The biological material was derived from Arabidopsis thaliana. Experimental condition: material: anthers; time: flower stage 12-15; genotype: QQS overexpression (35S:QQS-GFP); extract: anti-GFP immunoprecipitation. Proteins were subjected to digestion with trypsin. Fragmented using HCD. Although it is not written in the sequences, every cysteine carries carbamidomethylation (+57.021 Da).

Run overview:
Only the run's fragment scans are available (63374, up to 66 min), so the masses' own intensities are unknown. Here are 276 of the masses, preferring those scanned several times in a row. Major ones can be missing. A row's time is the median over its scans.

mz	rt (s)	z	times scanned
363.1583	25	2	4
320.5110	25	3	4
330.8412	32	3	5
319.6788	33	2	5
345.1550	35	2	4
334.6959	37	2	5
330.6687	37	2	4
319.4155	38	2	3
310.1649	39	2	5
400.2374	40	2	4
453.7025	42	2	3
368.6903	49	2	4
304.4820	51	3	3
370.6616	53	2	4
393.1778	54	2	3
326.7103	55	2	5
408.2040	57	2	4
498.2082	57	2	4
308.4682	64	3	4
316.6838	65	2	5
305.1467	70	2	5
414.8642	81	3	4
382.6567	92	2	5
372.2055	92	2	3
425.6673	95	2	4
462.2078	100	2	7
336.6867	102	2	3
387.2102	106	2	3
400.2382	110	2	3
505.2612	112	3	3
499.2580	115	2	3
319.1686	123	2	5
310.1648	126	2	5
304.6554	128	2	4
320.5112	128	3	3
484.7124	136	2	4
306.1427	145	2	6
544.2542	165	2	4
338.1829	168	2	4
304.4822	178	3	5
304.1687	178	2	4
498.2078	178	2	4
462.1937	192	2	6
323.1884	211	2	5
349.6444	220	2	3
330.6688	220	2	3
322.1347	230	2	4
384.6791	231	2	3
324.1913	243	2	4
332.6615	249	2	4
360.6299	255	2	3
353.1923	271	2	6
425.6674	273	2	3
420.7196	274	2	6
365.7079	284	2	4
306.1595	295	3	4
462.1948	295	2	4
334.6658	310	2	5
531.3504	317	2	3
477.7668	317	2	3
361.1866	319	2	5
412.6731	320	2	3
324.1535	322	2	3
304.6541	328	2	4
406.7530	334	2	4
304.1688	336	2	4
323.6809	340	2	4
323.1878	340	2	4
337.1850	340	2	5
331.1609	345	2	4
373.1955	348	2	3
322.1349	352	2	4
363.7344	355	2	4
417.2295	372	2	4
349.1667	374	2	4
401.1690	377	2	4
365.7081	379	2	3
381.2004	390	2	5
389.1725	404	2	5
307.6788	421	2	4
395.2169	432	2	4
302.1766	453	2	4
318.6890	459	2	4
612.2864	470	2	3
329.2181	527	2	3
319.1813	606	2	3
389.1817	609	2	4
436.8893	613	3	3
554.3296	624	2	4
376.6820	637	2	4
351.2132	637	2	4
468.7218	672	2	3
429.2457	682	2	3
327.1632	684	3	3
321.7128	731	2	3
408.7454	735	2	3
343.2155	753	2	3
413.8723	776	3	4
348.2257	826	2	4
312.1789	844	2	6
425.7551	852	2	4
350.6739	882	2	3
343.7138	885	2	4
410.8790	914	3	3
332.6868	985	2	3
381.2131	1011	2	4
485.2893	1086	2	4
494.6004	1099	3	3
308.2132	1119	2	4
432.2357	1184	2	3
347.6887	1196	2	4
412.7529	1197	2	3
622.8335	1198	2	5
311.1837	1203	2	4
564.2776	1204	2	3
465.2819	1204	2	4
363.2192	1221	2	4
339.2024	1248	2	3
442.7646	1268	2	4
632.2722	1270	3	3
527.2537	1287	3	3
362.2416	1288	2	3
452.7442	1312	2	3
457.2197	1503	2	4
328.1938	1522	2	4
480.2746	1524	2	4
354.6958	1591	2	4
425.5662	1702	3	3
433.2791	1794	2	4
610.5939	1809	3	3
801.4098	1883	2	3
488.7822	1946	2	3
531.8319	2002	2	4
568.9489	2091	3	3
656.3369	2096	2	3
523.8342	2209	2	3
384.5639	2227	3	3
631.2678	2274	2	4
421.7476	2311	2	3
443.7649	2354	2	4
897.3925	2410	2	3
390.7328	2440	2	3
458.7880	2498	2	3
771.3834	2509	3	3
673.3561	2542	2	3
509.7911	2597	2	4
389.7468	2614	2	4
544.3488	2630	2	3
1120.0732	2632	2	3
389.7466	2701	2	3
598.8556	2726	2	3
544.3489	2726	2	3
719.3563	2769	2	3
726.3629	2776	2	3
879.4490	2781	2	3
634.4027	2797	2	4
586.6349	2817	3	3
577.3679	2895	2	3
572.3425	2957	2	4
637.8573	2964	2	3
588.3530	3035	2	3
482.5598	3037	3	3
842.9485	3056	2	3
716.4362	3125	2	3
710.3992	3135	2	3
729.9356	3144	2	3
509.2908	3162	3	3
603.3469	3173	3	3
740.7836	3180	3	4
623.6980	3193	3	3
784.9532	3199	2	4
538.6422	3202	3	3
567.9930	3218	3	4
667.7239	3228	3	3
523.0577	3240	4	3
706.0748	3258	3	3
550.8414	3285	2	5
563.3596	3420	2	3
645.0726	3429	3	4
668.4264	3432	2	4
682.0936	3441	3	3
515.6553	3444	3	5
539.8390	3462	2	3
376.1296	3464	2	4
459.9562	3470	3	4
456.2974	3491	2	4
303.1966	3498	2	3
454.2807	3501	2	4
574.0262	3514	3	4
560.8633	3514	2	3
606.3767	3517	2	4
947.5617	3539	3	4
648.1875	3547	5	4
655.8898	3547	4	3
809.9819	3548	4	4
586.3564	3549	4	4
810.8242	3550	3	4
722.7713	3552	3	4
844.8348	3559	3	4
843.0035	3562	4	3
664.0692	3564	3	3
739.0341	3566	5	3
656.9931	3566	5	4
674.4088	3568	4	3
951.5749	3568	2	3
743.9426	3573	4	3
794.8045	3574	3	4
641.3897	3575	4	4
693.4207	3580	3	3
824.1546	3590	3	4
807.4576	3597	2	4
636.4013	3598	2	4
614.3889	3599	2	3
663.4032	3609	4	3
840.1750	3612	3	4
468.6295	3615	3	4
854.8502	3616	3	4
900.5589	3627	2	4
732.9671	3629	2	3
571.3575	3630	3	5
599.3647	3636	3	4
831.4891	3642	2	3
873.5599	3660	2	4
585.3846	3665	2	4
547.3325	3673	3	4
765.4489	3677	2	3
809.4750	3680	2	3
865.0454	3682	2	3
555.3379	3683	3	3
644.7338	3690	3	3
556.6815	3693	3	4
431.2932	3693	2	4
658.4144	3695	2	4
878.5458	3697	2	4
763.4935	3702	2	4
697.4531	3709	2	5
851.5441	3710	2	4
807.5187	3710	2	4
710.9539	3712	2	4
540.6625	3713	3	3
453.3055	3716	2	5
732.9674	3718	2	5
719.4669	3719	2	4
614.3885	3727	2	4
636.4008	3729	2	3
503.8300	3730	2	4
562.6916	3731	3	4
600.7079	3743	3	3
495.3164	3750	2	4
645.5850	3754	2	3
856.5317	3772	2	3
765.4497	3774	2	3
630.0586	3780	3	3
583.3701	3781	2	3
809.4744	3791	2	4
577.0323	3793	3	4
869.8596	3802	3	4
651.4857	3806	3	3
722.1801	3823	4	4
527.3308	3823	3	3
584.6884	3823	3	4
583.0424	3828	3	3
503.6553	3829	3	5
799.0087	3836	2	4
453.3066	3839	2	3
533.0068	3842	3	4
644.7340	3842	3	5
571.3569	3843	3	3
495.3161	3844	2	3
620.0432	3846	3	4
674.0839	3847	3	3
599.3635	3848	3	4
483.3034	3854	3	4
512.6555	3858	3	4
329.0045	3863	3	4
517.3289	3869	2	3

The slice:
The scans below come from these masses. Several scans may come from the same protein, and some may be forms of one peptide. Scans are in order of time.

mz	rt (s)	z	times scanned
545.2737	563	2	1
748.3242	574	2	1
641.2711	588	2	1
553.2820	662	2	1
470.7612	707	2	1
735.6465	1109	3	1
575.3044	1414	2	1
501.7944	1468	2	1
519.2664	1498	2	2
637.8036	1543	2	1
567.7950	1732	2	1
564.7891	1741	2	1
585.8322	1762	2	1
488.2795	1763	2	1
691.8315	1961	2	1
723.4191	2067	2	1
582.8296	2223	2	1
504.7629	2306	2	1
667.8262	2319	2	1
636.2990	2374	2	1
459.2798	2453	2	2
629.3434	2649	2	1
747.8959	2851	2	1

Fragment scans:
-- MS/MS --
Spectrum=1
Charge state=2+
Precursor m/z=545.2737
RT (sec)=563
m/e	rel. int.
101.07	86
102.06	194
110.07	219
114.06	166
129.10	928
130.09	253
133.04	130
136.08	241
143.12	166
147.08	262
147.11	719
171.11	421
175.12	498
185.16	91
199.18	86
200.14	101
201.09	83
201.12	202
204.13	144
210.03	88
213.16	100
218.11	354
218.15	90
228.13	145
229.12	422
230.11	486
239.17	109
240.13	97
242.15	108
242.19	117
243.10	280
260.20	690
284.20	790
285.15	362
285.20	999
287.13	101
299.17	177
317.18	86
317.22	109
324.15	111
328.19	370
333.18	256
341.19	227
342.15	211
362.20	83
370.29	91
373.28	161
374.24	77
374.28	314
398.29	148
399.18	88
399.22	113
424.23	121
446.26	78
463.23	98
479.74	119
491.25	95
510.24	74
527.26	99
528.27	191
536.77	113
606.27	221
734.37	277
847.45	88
Interpreted peaks: 102.06 imm. E; 114.06 b(1); 129.10 y(1)-18; 130.09 y(1)-17; 147.11 y(1); 200.14 y(2)-18; 201.12 y(2)-17; 218.15 y(2); 243.10 b(2); 328.19 a(3); 362.20 y(4); 424.23 y(8)^2+; 479.74 y(9)-18^2+; 491.25 y(5); 606.27 y(6); 734.37 y(7); 847.45 y(8)
Sequence: [Acetyl]-AEIKDEGSAK (prob. 99%)

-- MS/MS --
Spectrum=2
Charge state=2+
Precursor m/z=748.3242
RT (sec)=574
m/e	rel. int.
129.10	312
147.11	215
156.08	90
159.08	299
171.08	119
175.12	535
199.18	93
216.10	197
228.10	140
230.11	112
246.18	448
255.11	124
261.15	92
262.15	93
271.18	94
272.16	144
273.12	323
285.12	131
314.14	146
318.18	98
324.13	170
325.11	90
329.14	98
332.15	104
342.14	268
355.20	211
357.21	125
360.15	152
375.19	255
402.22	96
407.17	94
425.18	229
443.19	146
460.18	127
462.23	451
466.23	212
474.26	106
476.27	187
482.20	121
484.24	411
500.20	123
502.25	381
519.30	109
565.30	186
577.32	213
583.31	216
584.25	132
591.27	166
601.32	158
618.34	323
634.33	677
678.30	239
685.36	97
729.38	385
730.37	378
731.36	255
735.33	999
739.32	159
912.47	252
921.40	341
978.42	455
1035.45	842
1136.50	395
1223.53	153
Interpreted peaks: 129.10 y(1)-18; 147.11 y(1); 159.08 b(2); 216.10 b(3); 255.11 b(4)-18; 261.15 y(2); 273.12 b(4); 318.18 y(3); 342.14 b(5)-18; 360.15 b(5); 443.19 b(6)-18; 460.18 int. WGSE; 462.23 y(5); 591.27 y(6); 678.30 y(7); 735.33 y(8); 739.32 precursor-18^2+; 921.40 y(9); 978.42 y(10); 1035.45 y(11); 1136.50 y(12); 1223.53 y(13)
Sequence: TGGGSTGGWGSESGGNK (prob. 99%)

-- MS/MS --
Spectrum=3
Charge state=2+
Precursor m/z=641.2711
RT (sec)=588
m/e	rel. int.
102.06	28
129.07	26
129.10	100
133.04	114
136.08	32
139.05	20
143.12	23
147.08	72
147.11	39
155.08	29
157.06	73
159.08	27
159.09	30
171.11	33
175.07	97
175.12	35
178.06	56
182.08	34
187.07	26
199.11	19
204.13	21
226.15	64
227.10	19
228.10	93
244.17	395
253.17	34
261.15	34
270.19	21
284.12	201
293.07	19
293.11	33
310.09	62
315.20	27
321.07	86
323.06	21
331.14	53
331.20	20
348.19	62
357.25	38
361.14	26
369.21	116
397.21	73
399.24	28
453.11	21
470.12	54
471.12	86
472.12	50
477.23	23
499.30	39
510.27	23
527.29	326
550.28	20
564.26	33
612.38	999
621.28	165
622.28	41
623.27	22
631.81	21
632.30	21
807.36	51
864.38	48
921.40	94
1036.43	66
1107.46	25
Interpreted peaks: 102.06 imm. E; 129.10 y(1)-18; 147.08 a(2); 147.11 y(1); 157.06 b(2)-18; 159.09 imm. W; 175.07 b(2); 204.13 y(2); 228.10 b(3)-18; 261.15 y(3); 348.19 y(4); 361.14 b(4); 477.23 y(5); 564.26 y(6); 621.28 y(7); 807.36 y(8); 864.38 y(9); 921.40 y(10); 1036.43 y(11); 1107.46 y(12)
Sequence: SSADGGWGSESGGK (prob. 99%)

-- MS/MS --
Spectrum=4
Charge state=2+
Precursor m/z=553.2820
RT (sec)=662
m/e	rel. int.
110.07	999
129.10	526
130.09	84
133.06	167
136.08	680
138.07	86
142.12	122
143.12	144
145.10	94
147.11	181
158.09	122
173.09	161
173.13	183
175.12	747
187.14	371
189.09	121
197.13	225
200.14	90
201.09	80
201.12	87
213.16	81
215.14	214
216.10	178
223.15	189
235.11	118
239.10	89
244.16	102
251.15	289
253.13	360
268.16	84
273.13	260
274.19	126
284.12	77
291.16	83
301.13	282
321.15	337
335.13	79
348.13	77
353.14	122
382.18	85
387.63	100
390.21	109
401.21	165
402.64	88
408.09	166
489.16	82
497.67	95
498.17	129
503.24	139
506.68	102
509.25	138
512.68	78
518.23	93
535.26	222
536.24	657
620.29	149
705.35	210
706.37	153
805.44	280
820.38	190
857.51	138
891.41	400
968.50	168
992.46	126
Interpreted peaks: 158.09 y(1)-17; 175.12 y(1); 187.14 a(2); 197.13 b(2)-18; 215.14 b(2); 268.16 b(3)-18; 390.21 y(3); 705.35 y(6); 820.38 y(7); 891.41 y(8); 992.46 y(9)
Sequence: LTADSDISQR (prob. 90%)

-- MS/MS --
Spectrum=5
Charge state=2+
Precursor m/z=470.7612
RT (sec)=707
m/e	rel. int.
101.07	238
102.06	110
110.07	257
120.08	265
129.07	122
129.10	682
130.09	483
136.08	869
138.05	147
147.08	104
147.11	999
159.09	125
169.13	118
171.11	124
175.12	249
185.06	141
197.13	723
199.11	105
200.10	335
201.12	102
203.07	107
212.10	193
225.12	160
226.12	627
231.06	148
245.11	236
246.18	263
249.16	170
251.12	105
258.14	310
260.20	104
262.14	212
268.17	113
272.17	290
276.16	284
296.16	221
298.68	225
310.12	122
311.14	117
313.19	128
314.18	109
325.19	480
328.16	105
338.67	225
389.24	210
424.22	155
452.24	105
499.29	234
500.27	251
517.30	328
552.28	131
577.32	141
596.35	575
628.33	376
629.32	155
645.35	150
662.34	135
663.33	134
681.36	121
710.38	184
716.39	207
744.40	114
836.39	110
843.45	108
Interpreted peaks: 102.06 imm. E; 110.07 imm. H; 129.10 y(1)-18; 130.09 y(1)-17; 147.11 y(1); 225.12 b(2)-18; 258.14 y(2)-18; 276.16 y(2); 296.16 b(3)-18; 314.18 b(3); 389.24 y(3); 552.28 b(5); 681.36 y(6)-17
Sequence: LEATHLEK (prob. 90%)

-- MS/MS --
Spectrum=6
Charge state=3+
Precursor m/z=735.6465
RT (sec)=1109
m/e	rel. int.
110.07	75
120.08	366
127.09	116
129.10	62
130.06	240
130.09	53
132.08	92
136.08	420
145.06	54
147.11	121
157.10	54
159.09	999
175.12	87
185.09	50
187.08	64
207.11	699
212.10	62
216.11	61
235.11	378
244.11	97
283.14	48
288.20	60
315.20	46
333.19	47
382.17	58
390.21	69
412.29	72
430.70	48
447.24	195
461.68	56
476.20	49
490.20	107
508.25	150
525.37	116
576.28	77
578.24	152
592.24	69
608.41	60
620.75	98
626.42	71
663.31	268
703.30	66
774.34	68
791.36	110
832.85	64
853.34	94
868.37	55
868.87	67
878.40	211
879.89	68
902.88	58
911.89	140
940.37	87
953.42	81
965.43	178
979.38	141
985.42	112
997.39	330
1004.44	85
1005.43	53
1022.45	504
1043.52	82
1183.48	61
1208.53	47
Interpreted peaks: 110.07 imm. H; 129.10 y(1)-18; 130.09 y(1)-17; 145.06 int. GS; 147.11 y(1); 157.10 a(2); 159.09 imm. W; 185.09 b(2); 216.11 int. GW-28; 244.11 int. GW; 333.19 y(2); 390.21 y(3); 430.70 y(8)-18^2+; 447.24 y(4); 461.68 b(11)-18^2+; 576.28 y(5); 592.24 b(13)^2+; 620.75 b(14)^2+; 663.31 y(6); 774.34 y(7)-17; 791.36 y(7); 853.34 b(10); 878.40 y(8); 940.37 b(11); 965.43 y(9); 979.38 b(12)-18; 997.39 b(12); 1004.44 y(10)-18; 1005.43 y(10)-17; 1022.45 y(10); 1183.48 b(13); 1208.53 y(11)
Sequence: SPADHGSSGGSGWGSSQSEGGWK (prob. 99%)

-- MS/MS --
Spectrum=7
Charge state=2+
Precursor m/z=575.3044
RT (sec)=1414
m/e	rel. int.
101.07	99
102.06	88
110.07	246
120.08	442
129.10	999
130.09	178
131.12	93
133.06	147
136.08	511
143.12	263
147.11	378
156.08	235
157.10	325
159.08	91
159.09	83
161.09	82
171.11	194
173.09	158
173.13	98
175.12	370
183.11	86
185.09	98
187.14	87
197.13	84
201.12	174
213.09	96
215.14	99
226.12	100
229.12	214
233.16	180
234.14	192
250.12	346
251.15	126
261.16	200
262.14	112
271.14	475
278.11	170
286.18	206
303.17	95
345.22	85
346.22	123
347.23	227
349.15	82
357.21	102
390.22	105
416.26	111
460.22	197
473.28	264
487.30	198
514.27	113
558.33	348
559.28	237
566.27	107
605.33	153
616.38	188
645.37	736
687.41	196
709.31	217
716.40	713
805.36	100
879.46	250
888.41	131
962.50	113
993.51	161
Interpreted peaks: 129.10 a(2); 136.08 imm. Y; 157.10 b(2); 175.12 y(1); 271.14 b(3); 345.22 y(3); 349.15 int. NYA; 416.26 y(4); 487.30 y(5); 558.33 y(6); 645.37 y(7); 716.40 y(8); 879.46 y(9); 993.51 y(10)
Sequence: GVNYASAAAGIR (prob. 99%)

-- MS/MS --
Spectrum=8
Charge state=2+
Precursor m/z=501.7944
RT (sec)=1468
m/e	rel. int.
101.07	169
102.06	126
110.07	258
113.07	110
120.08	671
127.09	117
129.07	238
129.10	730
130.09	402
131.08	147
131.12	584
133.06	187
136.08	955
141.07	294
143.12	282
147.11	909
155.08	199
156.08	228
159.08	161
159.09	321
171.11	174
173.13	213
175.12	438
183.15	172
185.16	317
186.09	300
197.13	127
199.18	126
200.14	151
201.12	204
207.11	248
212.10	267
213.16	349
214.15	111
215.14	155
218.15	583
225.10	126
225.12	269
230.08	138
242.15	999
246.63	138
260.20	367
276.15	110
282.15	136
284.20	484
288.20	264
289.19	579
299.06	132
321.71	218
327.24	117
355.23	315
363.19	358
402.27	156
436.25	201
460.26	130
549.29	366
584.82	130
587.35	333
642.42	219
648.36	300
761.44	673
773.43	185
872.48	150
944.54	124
Interpreted peaks: 101.07 imm. Q; 102.06 imm. E; 129.10 y(1)-18; 130.09 y(1)-17; 147.11 y(1); 214.15 a(2); 225.12 b(2)-17; 242.15 b(2); 276.15 y(2); 327.24 a(3); 355.23 b(3); 363.19 y(3); 436.25 y(8)-18^2+; 549.29 y(5); 648.36 y(6); 761.44 y(7); 872.48 y(8)-17
Sequence: LQLVSVSEK (prob. 99%)

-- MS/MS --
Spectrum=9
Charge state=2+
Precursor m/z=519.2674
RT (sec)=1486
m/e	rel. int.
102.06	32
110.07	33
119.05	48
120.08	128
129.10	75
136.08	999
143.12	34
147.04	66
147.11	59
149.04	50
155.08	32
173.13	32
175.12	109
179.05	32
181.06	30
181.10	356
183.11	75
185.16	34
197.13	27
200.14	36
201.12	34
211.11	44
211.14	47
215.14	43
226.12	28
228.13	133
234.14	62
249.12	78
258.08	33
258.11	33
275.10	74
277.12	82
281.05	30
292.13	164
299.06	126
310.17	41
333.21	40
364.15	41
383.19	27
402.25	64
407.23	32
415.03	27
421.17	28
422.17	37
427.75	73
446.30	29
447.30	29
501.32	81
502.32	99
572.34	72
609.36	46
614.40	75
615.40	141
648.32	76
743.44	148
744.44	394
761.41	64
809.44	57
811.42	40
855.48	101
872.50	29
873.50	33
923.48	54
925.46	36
Interpreted peaks: 102.06 imm. E; 120.08 imm. F; 175.12 y(1); 249.12 a(2); 277.12 b(2); 648.32 y(6); 761.41 y(7)
Sequence: FEISESAVR (prob. 90%)
Looks chimeric with: YQEIVNIR, charge 2, m/z 517.79; its peaks: 292.13 b(2); 402.25 y(3); 421.17 b(3); 501.32 y(4); 614.40 y(5); 743.44 y(6)

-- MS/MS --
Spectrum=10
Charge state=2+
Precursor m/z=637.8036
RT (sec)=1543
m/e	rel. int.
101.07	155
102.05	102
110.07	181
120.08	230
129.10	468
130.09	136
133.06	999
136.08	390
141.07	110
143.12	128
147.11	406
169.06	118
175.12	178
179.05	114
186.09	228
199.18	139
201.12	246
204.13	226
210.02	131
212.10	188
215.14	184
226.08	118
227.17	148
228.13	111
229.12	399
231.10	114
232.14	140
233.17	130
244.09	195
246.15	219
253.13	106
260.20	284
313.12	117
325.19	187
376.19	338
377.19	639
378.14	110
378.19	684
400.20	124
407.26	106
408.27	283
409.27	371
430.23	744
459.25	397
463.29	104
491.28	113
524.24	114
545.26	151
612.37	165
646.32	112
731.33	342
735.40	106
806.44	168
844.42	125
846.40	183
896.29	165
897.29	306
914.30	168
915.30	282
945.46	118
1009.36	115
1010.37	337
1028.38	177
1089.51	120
Interpreted peaks: 102.05 imm. E; 129.10 y(1)-18; 130.09 y(1)-17; 147.11 y(1); 169.06 b(2)-17; 186.09 b(2); 204.13 y(2); 226.08 b(3)-17; 430.23 y(4); 545.26 y(5); 731.33 y(6); 844.42 y(7); 945.46 y(8); 1089.51 y(10)
Sequence: ANGSTIWDPEGK (prob. 99%)

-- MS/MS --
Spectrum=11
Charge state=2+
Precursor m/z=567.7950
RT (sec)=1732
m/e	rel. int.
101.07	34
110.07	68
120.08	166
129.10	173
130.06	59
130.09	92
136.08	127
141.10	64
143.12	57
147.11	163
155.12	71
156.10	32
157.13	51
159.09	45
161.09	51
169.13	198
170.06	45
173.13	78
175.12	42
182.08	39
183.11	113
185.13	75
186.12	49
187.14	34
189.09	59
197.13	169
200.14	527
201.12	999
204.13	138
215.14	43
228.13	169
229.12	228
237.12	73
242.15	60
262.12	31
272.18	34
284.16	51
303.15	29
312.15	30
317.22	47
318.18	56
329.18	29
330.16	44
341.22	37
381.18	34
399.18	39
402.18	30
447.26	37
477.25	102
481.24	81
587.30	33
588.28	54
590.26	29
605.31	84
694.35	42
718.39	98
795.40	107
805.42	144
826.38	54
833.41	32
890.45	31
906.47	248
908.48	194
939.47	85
Interpreted peaks: 101.07 imm. Q; 129.10 y(1)-18; 130.09 y(1)-17; 147.11 y(1); 186.12 y(2)-18; 201.12 a(2); 204.13 y(2); 229.12 b(2); 312.15 b(3)-18; 317.22 y(3); 329.18 int. SLQ; 330.16 b(3); 399.18 b(4)-18; 402.18 int. LQC; 477.25 y(4); 588.28 y(5)-17; 605.31 y(5); 718.39 y(6); 805.42 y(7); 906.47 y(8)
Sequence: DITSLQCIGK (prob. 99%)
Looks chimeric with: NILTNVYGNK, charge 2, m/z 568.31; its peaks: 228.13 b(2); 318.18 y(3); 341.22 b(3); 481.24 y(4); 694.35 y(6); 795.40 y(7); 908.48 y(8)

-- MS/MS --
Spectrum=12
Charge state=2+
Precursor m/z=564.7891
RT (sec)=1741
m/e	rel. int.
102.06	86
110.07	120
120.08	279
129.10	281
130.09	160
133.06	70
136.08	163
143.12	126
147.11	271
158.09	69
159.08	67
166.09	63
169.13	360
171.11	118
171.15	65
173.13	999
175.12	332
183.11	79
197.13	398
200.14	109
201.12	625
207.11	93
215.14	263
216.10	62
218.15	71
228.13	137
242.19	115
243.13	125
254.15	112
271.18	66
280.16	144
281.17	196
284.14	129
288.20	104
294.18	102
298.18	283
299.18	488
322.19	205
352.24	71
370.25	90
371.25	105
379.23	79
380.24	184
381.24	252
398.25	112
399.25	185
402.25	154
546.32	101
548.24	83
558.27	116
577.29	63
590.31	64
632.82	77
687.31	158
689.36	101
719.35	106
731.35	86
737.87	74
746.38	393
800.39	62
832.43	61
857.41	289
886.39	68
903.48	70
Interpreted peaks: 102.06 imm. E; 136.08 imm. Y; 158.09 y(1)-17; 159.08 b(2); 175.12 y(1); 254.15 b(3)-18; 558.27 y(4); 687.31 y(5); 800.39 y(6); 857.41 y(7)
Sequence: GTIGLEYYGR (prob. 90%)

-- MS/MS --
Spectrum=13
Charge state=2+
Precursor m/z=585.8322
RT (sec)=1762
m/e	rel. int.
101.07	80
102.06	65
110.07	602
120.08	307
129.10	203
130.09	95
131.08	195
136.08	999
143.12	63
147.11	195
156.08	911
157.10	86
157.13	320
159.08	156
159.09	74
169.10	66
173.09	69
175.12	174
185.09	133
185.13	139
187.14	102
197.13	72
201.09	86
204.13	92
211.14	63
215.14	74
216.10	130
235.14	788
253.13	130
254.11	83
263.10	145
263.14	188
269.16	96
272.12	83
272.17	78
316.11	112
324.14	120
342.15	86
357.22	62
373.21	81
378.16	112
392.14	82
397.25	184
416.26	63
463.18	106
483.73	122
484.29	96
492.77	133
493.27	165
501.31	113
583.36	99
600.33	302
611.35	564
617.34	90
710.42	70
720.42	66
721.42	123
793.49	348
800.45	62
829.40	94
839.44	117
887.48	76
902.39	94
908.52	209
Interpreted peaks: 110.07 imm. H; 129.10 y(1)-18; 130.09 y(1)-17; 136.08 imm. Y; 147.11 y(1); 235.14 a(2); 263.14 b(2); 378.16 b(3); 397.25 y(3); 484.29 y(4); 583.36 y(5); 793.49 y(7); 908.52 y(8)
Sequence: YVDPLVSHLK (prob. 99%)

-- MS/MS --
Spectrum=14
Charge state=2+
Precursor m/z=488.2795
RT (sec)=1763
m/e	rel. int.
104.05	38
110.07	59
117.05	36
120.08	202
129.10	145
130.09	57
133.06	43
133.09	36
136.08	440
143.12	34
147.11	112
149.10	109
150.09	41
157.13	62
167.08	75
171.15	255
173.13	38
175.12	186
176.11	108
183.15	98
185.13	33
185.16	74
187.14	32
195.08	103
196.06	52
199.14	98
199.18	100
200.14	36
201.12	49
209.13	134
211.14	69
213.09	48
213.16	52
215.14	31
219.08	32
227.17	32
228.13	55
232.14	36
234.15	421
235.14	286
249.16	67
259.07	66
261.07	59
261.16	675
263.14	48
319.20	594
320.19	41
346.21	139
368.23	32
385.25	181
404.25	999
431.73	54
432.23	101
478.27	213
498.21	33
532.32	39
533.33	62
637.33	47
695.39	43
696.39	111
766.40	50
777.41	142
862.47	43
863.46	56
Interpreted peaks: 120.08 imm. F; 129.10 y(1)-18; 130.09 y(1)-17; 147.11 y(1); 171.15 a(2); 199.14 b(2); 478.27 y(4); 777.41 y(7)
Sequence: VVALDPSFK (prob. 90%)

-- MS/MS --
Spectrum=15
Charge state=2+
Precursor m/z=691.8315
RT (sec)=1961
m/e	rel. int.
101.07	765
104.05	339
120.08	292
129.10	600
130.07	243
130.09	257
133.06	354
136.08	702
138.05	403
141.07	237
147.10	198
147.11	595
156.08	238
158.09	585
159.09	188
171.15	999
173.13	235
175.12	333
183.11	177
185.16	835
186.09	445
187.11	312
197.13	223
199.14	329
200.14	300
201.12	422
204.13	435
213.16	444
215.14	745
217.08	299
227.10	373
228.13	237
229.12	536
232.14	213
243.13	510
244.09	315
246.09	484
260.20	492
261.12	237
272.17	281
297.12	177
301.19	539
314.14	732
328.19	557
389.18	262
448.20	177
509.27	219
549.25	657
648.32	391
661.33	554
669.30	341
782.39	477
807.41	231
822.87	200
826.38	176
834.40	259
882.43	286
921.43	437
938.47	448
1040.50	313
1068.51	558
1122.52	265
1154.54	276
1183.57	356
Interpreted peaks: 120.08 imm. F; 129.10 y(1)-18; 130.09 y(1)-17; 147.11 y(1); 201.12 a(2); 229.12 b(2); 509.27 y(5); 669.30 y(6); 782.39 y(7); 938.47 y(9); 1154.54 y(11)
Sequence: IDSEGVLCGASFK (prob. 95%)
Looks chimeric with: NAQFSWVTEDGK, charge 2, m/z 691.32; its peaks: 186.09 b(2); 204.13 y(2); 314.14 b(3); 448.20 y(4); 549.25 y(5); 648.32 y(6); 834.40 y(7); 921.43 y(8)

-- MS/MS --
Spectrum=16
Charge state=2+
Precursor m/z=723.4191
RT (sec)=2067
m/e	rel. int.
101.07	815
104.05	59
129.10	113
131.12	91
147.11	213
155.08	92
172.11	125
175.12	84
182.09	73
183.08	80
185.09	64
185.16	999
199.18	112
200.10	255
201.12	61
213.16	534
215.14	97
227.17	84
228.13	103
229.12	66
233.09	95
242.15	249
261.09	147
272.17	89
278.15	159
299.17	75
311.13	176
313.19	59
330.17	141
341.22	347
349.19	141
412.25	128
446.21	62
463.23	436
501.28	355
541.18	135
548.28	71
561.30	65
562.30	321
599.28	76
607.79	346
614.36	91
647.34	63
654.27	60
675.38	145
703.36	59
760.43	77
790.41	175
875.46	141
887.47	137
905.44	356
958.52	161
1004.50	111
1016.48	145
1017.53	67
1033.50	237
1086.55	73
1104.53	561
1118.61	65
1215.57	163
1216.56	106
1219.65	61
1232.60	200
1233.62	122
Interpreted peaks: 175.12 y(1); 199.18 a(2); 227.17 b(2); 548.28 y(5); 647.34 y(6); 760.43 y(7); 1118.61 y(11); 1219.65 y(12)
Sequence: LLTTGTVLVATSNR (prob. 90%)
Looks chimeric with: VLQAQDDIVNAMK, charge 2, m/z 722.88; its peaks: 147.11 y(1); 213.16 b(2); 278.15 y(2); 341.22 b(3); 349.19 y(3); 412.25 b(4); 463.23 y(4); 562.30 y(5); 675.38 y(6); 790.41 y(7); 905.44 y(8); 1033.50 y(9); 1104.53 y(10); 1232.60 y(11)

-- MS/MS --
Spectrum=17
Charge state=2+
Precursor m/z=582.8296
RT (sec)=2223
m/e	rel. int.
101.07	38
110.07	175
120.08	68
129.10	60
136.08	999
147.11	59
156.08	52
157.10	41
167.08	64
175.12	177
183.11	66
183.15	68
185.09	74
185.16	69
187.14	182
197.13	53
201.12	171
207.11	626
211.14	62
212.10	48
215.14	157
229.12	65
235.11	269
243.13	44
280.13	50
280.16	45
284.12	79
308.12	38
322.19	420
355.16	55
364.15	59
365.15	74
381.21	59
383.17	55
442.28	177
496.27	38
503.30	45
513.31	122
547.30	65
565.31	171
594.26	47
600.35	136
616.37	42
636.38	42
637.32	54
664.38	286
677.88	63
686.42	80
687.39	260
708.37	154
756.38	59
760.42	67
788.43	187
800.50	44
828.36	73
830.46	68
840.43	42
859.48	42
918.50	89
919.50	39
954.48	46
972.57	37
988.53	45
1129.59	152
Interpreted peaks: nothing assigned
Sequence: unknown
Some peaks fit a peptide that may have been co-isolated: VAHGSLVPSLTSSAGPLR, charge 3, m/z 583.66; its peaks: 175.12 y(1); 442.28 y(4); 513.31 y(5); 565.31 b(6); 600.35 y(6); 664.38 b(7); 788.43 y(8)

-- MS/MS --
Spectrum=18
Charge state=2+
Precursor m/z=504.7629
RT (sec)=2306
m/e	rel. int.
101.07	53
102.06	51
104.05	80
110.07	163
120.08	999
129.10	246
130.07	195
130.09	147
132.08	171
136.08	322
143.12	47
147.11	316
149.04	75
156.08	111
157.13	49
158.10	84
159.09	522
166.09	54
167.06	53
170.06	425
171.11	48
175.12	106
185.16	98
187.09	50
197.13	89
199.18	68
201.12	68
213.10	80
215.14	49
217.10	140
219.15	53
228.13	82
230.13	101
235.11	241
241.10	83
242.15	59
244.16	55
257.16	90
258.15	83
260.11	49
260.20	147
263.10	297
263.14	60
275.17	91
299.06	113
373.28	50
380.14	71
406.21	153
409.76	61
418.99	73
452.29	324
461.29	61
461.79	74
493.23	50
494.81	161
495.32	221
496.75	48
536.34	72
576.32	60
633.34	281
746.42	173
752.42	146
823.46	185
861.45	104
Interpreted peaks: 101.07 imm. Q; 104.05 imm. M; 120.08 imm. F; 129.10 y(1)-18; 130.09 y(1)-17; 147.11 y(1); 228.13 int. GAV; 235.11 a(2); 242.15 int. LGA; 257.16 y(2)-18; 258.15 y(2)-17; 263.10 b(2); 275.17 y(2); 406.21 y(3); 576.32 y(5); 633.34 y(6); 746.42 y(7); 861.45 y(8)
Sequence: FDLGAVMQK (prob. 99%)

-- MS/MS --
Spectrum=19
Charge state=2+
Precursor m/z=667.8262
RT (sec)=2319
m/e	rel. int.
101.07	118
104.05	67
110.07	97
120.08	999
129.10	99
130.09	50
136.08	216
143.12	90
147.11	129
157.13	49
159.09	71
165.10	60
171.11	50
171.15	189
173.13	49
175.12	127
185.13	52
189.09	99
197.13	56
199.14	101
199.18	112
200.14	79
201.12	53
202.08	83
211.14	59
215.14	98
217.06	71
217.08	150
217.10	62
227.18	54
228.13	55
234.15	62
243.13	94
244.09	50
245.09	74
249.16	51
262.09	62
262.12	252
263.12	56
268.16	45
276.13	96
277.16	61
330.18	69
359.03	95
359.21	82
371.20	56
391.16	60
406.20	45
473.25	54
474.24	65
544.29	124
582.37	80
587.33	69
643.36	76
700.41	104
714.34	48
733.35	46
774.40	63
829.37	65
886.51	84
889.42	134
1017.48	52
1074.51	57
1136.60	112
Interpreted peaks: 101.07 imm. Q; 104.05 imm. M; 120.08 imm. F; 143.12 a(2); 171.11 b(2); 175.12 y(1); 359.21 y(3); 473.25 y(4); 544.29 y(5); 643.36 y(6); 774.40 y(7); 889.42 y(8); 1017.48 y(9)
Sequence: GIFQDMVANPSR (prob. 90%)

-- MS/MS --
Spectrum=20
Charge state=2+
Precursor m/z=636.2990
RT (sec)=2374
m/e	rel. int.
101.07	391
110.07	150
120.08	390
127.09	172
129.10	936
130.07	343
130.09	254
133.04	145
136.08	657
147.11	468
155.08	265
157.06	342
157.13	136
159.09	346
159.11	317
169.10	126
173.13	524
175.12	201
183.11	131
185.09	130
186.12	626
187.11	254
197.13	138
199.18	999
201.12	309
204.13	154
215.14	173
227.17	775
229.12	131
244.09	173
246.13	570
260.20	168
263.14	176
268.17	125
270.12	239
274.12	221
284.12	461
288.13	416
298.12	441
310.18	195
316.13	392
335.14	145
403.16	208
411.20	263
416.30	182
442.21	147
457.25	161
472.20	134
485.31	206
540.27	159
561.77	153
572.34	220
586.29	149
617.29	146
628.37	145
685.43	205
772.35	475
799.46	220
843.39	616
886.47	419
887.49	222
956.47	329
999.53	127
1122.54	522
Interpreted peaks: 120.08 imm. F; 129.10 y(1)-18; 130.09 y(1)-17; 136.08 imm. Y; 147.11 y(1); 159.09 imm. W; 288.13 a(2); 298.12 b(2)-18; 310.18 y(2); 316.13 b(2); 411.20 b(3)-18; 457.25 y(3); 586.29 y(4); 772.35 y(6); 843.39 y(7); 956.47 y(8)
Sequence: EWLAGEEFYK (prob. 99%)
Looks chimeric with: LDQDILSPLAGK, charge 2, m/z 635.36; its peaks: 204.13 y(2); 229.12 b(2); 472.20 b(4); 485.31 y(5); 572.34 y(6); 685.43 y(7)

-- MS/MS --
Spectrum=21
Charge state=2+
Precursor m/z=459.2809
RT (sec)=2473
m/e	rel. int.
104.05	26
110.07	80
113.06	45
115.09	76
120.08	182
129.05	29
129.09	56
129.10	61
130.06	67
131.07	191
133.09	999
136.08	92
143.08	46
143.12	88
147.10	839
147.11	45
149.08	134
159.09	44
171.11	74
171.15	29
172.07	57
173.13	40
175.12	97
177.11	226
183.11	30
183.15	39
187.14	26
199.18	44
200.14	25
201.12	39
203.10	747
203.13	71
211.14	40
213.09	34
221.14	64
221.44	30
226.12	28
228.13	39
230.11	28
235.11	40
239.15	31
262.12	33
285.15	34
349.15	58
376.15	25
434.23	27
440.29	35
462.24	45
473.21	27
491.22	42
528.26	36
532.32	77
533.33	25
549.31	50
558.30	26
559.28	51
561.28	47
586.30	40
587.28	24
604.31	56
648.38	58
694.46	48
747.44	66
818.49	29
Interpreted peaks: 120.08 imm. F; 143.12 a(2); 171.11 b(2); 175.12 y(1); 549.31 y(4); 648.38 y(5); 747.44 y(6); 818.49 y(7)
Sequence: VAVVNLFR (prob. 90%)

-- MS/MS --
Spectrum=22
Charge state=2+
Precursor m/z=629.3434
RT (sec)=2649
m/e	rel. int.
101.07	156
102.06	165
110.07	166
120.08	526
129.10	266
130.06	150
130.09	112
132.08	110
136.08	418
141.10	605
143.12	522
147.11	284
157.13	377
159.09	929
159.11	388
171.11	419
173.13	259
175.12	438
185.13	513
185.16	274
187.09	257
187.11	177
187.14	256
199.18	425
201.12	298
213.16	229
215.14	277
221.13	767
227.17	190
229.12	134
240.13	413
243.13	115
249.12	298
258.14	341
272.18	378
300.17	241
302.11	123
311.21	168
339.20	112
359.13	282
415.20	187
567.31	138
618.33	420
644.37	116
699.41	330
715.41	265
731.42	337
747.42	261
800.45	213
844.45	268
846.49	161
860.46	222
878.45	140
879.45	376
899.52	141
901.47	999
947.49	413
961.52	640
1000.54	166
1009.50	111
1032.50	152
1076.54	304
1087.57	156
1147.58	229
Interpreted peaks: 102.06 imm. E; 143.12 a(2); 171.11 b(2); 175.12 y(1); 240.13 b(3)-18; 258.14 b(3); 339.20 b(4)-18; 644.37 y(5); 715.41 y(6); 844.45 y(7); 901.47 y(8); 1000.54 y(9); 1087.57 y(10)
Sequence: GLSVGEAENLLR (prob. 99%)

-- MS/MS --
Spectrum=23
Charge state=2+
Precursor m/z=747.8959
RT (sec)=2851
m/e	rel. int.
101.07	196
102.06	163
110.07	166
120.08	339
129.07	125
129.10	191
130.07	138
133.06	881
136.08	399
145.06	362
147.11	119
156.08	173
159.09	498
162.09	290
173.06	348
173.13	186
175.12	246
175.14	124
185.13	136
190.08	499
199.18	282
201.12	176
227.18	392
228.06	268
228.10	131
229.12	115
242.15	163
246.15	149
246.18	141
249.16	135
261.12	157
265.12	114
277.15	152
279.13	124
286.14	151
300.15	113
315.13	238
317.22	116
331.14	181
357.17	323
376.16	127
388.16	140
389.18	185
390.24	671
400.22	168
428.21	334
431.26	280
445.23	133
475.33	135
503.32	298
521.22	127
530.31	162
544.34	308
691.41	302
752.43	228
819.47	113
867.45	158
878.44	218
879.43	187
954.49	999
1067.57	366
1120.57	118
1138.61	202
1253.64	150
Interpreted peaks: 101.07 a(2); 129.07 b(2); 136.08 imm. Y; 175.12 y(1); 242.15 b(3); 286.14 int. GLD; 300.15 int. LDA; 357.17 b(4); 400.22 a(5); 428.21 b(5); 752.43 y(6); 867.45 y(7); 954.49 y(8); 1067.57 y(9); 1138.61 y(10); 1253.64 y(11)
Sequence: AGLDAISDTYSIIR (prob. 99%)

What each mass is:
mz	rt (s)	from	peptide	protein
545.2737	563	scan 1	[Acetyl]-AEIKDEGSAK	PPA2
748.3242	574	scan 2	TGGGSTGGWGSESGGNK	SPT6
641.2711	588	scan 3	SSADGGWGSESGGK	SPT6
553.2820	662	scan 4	LTADSDISQR	UBA2C
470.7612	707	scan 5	LEATHLEK	VIP6
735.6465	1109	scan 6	SPADHGSSGGSGWGSSQSEGGWK	SPT6
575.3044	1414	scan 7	GVNYASAAAGIR	At4g18970 (or a close relative)
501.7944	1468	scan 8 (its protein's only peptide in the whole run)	LQLVSVSEK	hypothetical protein (A0A7G2EYQ5) (rests on one peptide)
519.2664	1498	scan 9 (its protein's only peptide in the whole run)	FEISESAVR	3BETAHSD/D3 (rests on one peptide)
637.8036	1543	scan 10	ANGSTIWDPEGK	DELTA-OAT
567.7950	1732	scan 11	DITSLQCIGK	SPT6
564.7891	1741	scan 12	GTIGLEYYGR	TPS5
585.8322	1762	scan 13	YVDPLVSHLK	SPT6
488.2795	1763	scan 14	VVALDPSFK	TPS5
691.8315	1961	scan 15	IDSEGVLCGASFK	MJK13.11
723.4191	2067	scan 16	LLTTGTVLVATSNR	AFG1-like ATPase family protein (Q9SKJ6)
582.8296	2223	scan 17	unlabelled	-
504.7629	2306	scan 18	FDLGAVMQK	VIP6
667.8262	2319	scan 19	GIFQDMVANPSR	At4g18970
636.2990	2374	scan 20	EWLAGEEFYK	AFG1-like ATPase family protein (Q9SKJ6)
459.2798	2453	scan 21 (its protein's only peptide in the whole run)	VAVVNLFR	B'GAMMA (rests on one peptide)
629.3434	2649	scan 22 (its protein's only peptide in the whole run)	GLSVGEAENLLR	HMT3 (rests on one peptide)
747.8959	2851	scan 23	AGLDAISDTYSIIR	MCM7

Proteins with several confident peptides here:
- Scans 2, 3, 6, 11 and 13: 5 peptides of Transcription elongation factor SPT6 homolog (SPT6, A8MS85). These scans cover residues 1285-1294, 1313-1322, 1432-1454, 1540-1556 and 1610-1623 of its 1647 residues.
- Scans 5 and 18: 2 peptides of Protein CTR9 homolog (VIP6, B5X0I6). These scans cover residues 651-658 and 787-795 of its 1091 residues.
- Scans 7 and 19: 2 peptides of GDSL esterase/lipase At4g18970 (At4g18970, Q93YW8). These scans cover residues 102-113 and 275-286 of its 361 residues. 1 of the peptides could also come from a close relative.
- Scans 12 and 14: 2 peptides of Alpha,alpha-trehalose-phosphate synthase [UDP-forming] 5 (TPS5, O23617). These scans cover residues 286-295 and 567-575 of its 862 residues.
- Scans 16 and 20: 2 peptides of AFG1-like ATPase family protein (At2g25530, Q9SKJ6). These scans cover residues 320-329 and 382-395 of its 655 residues.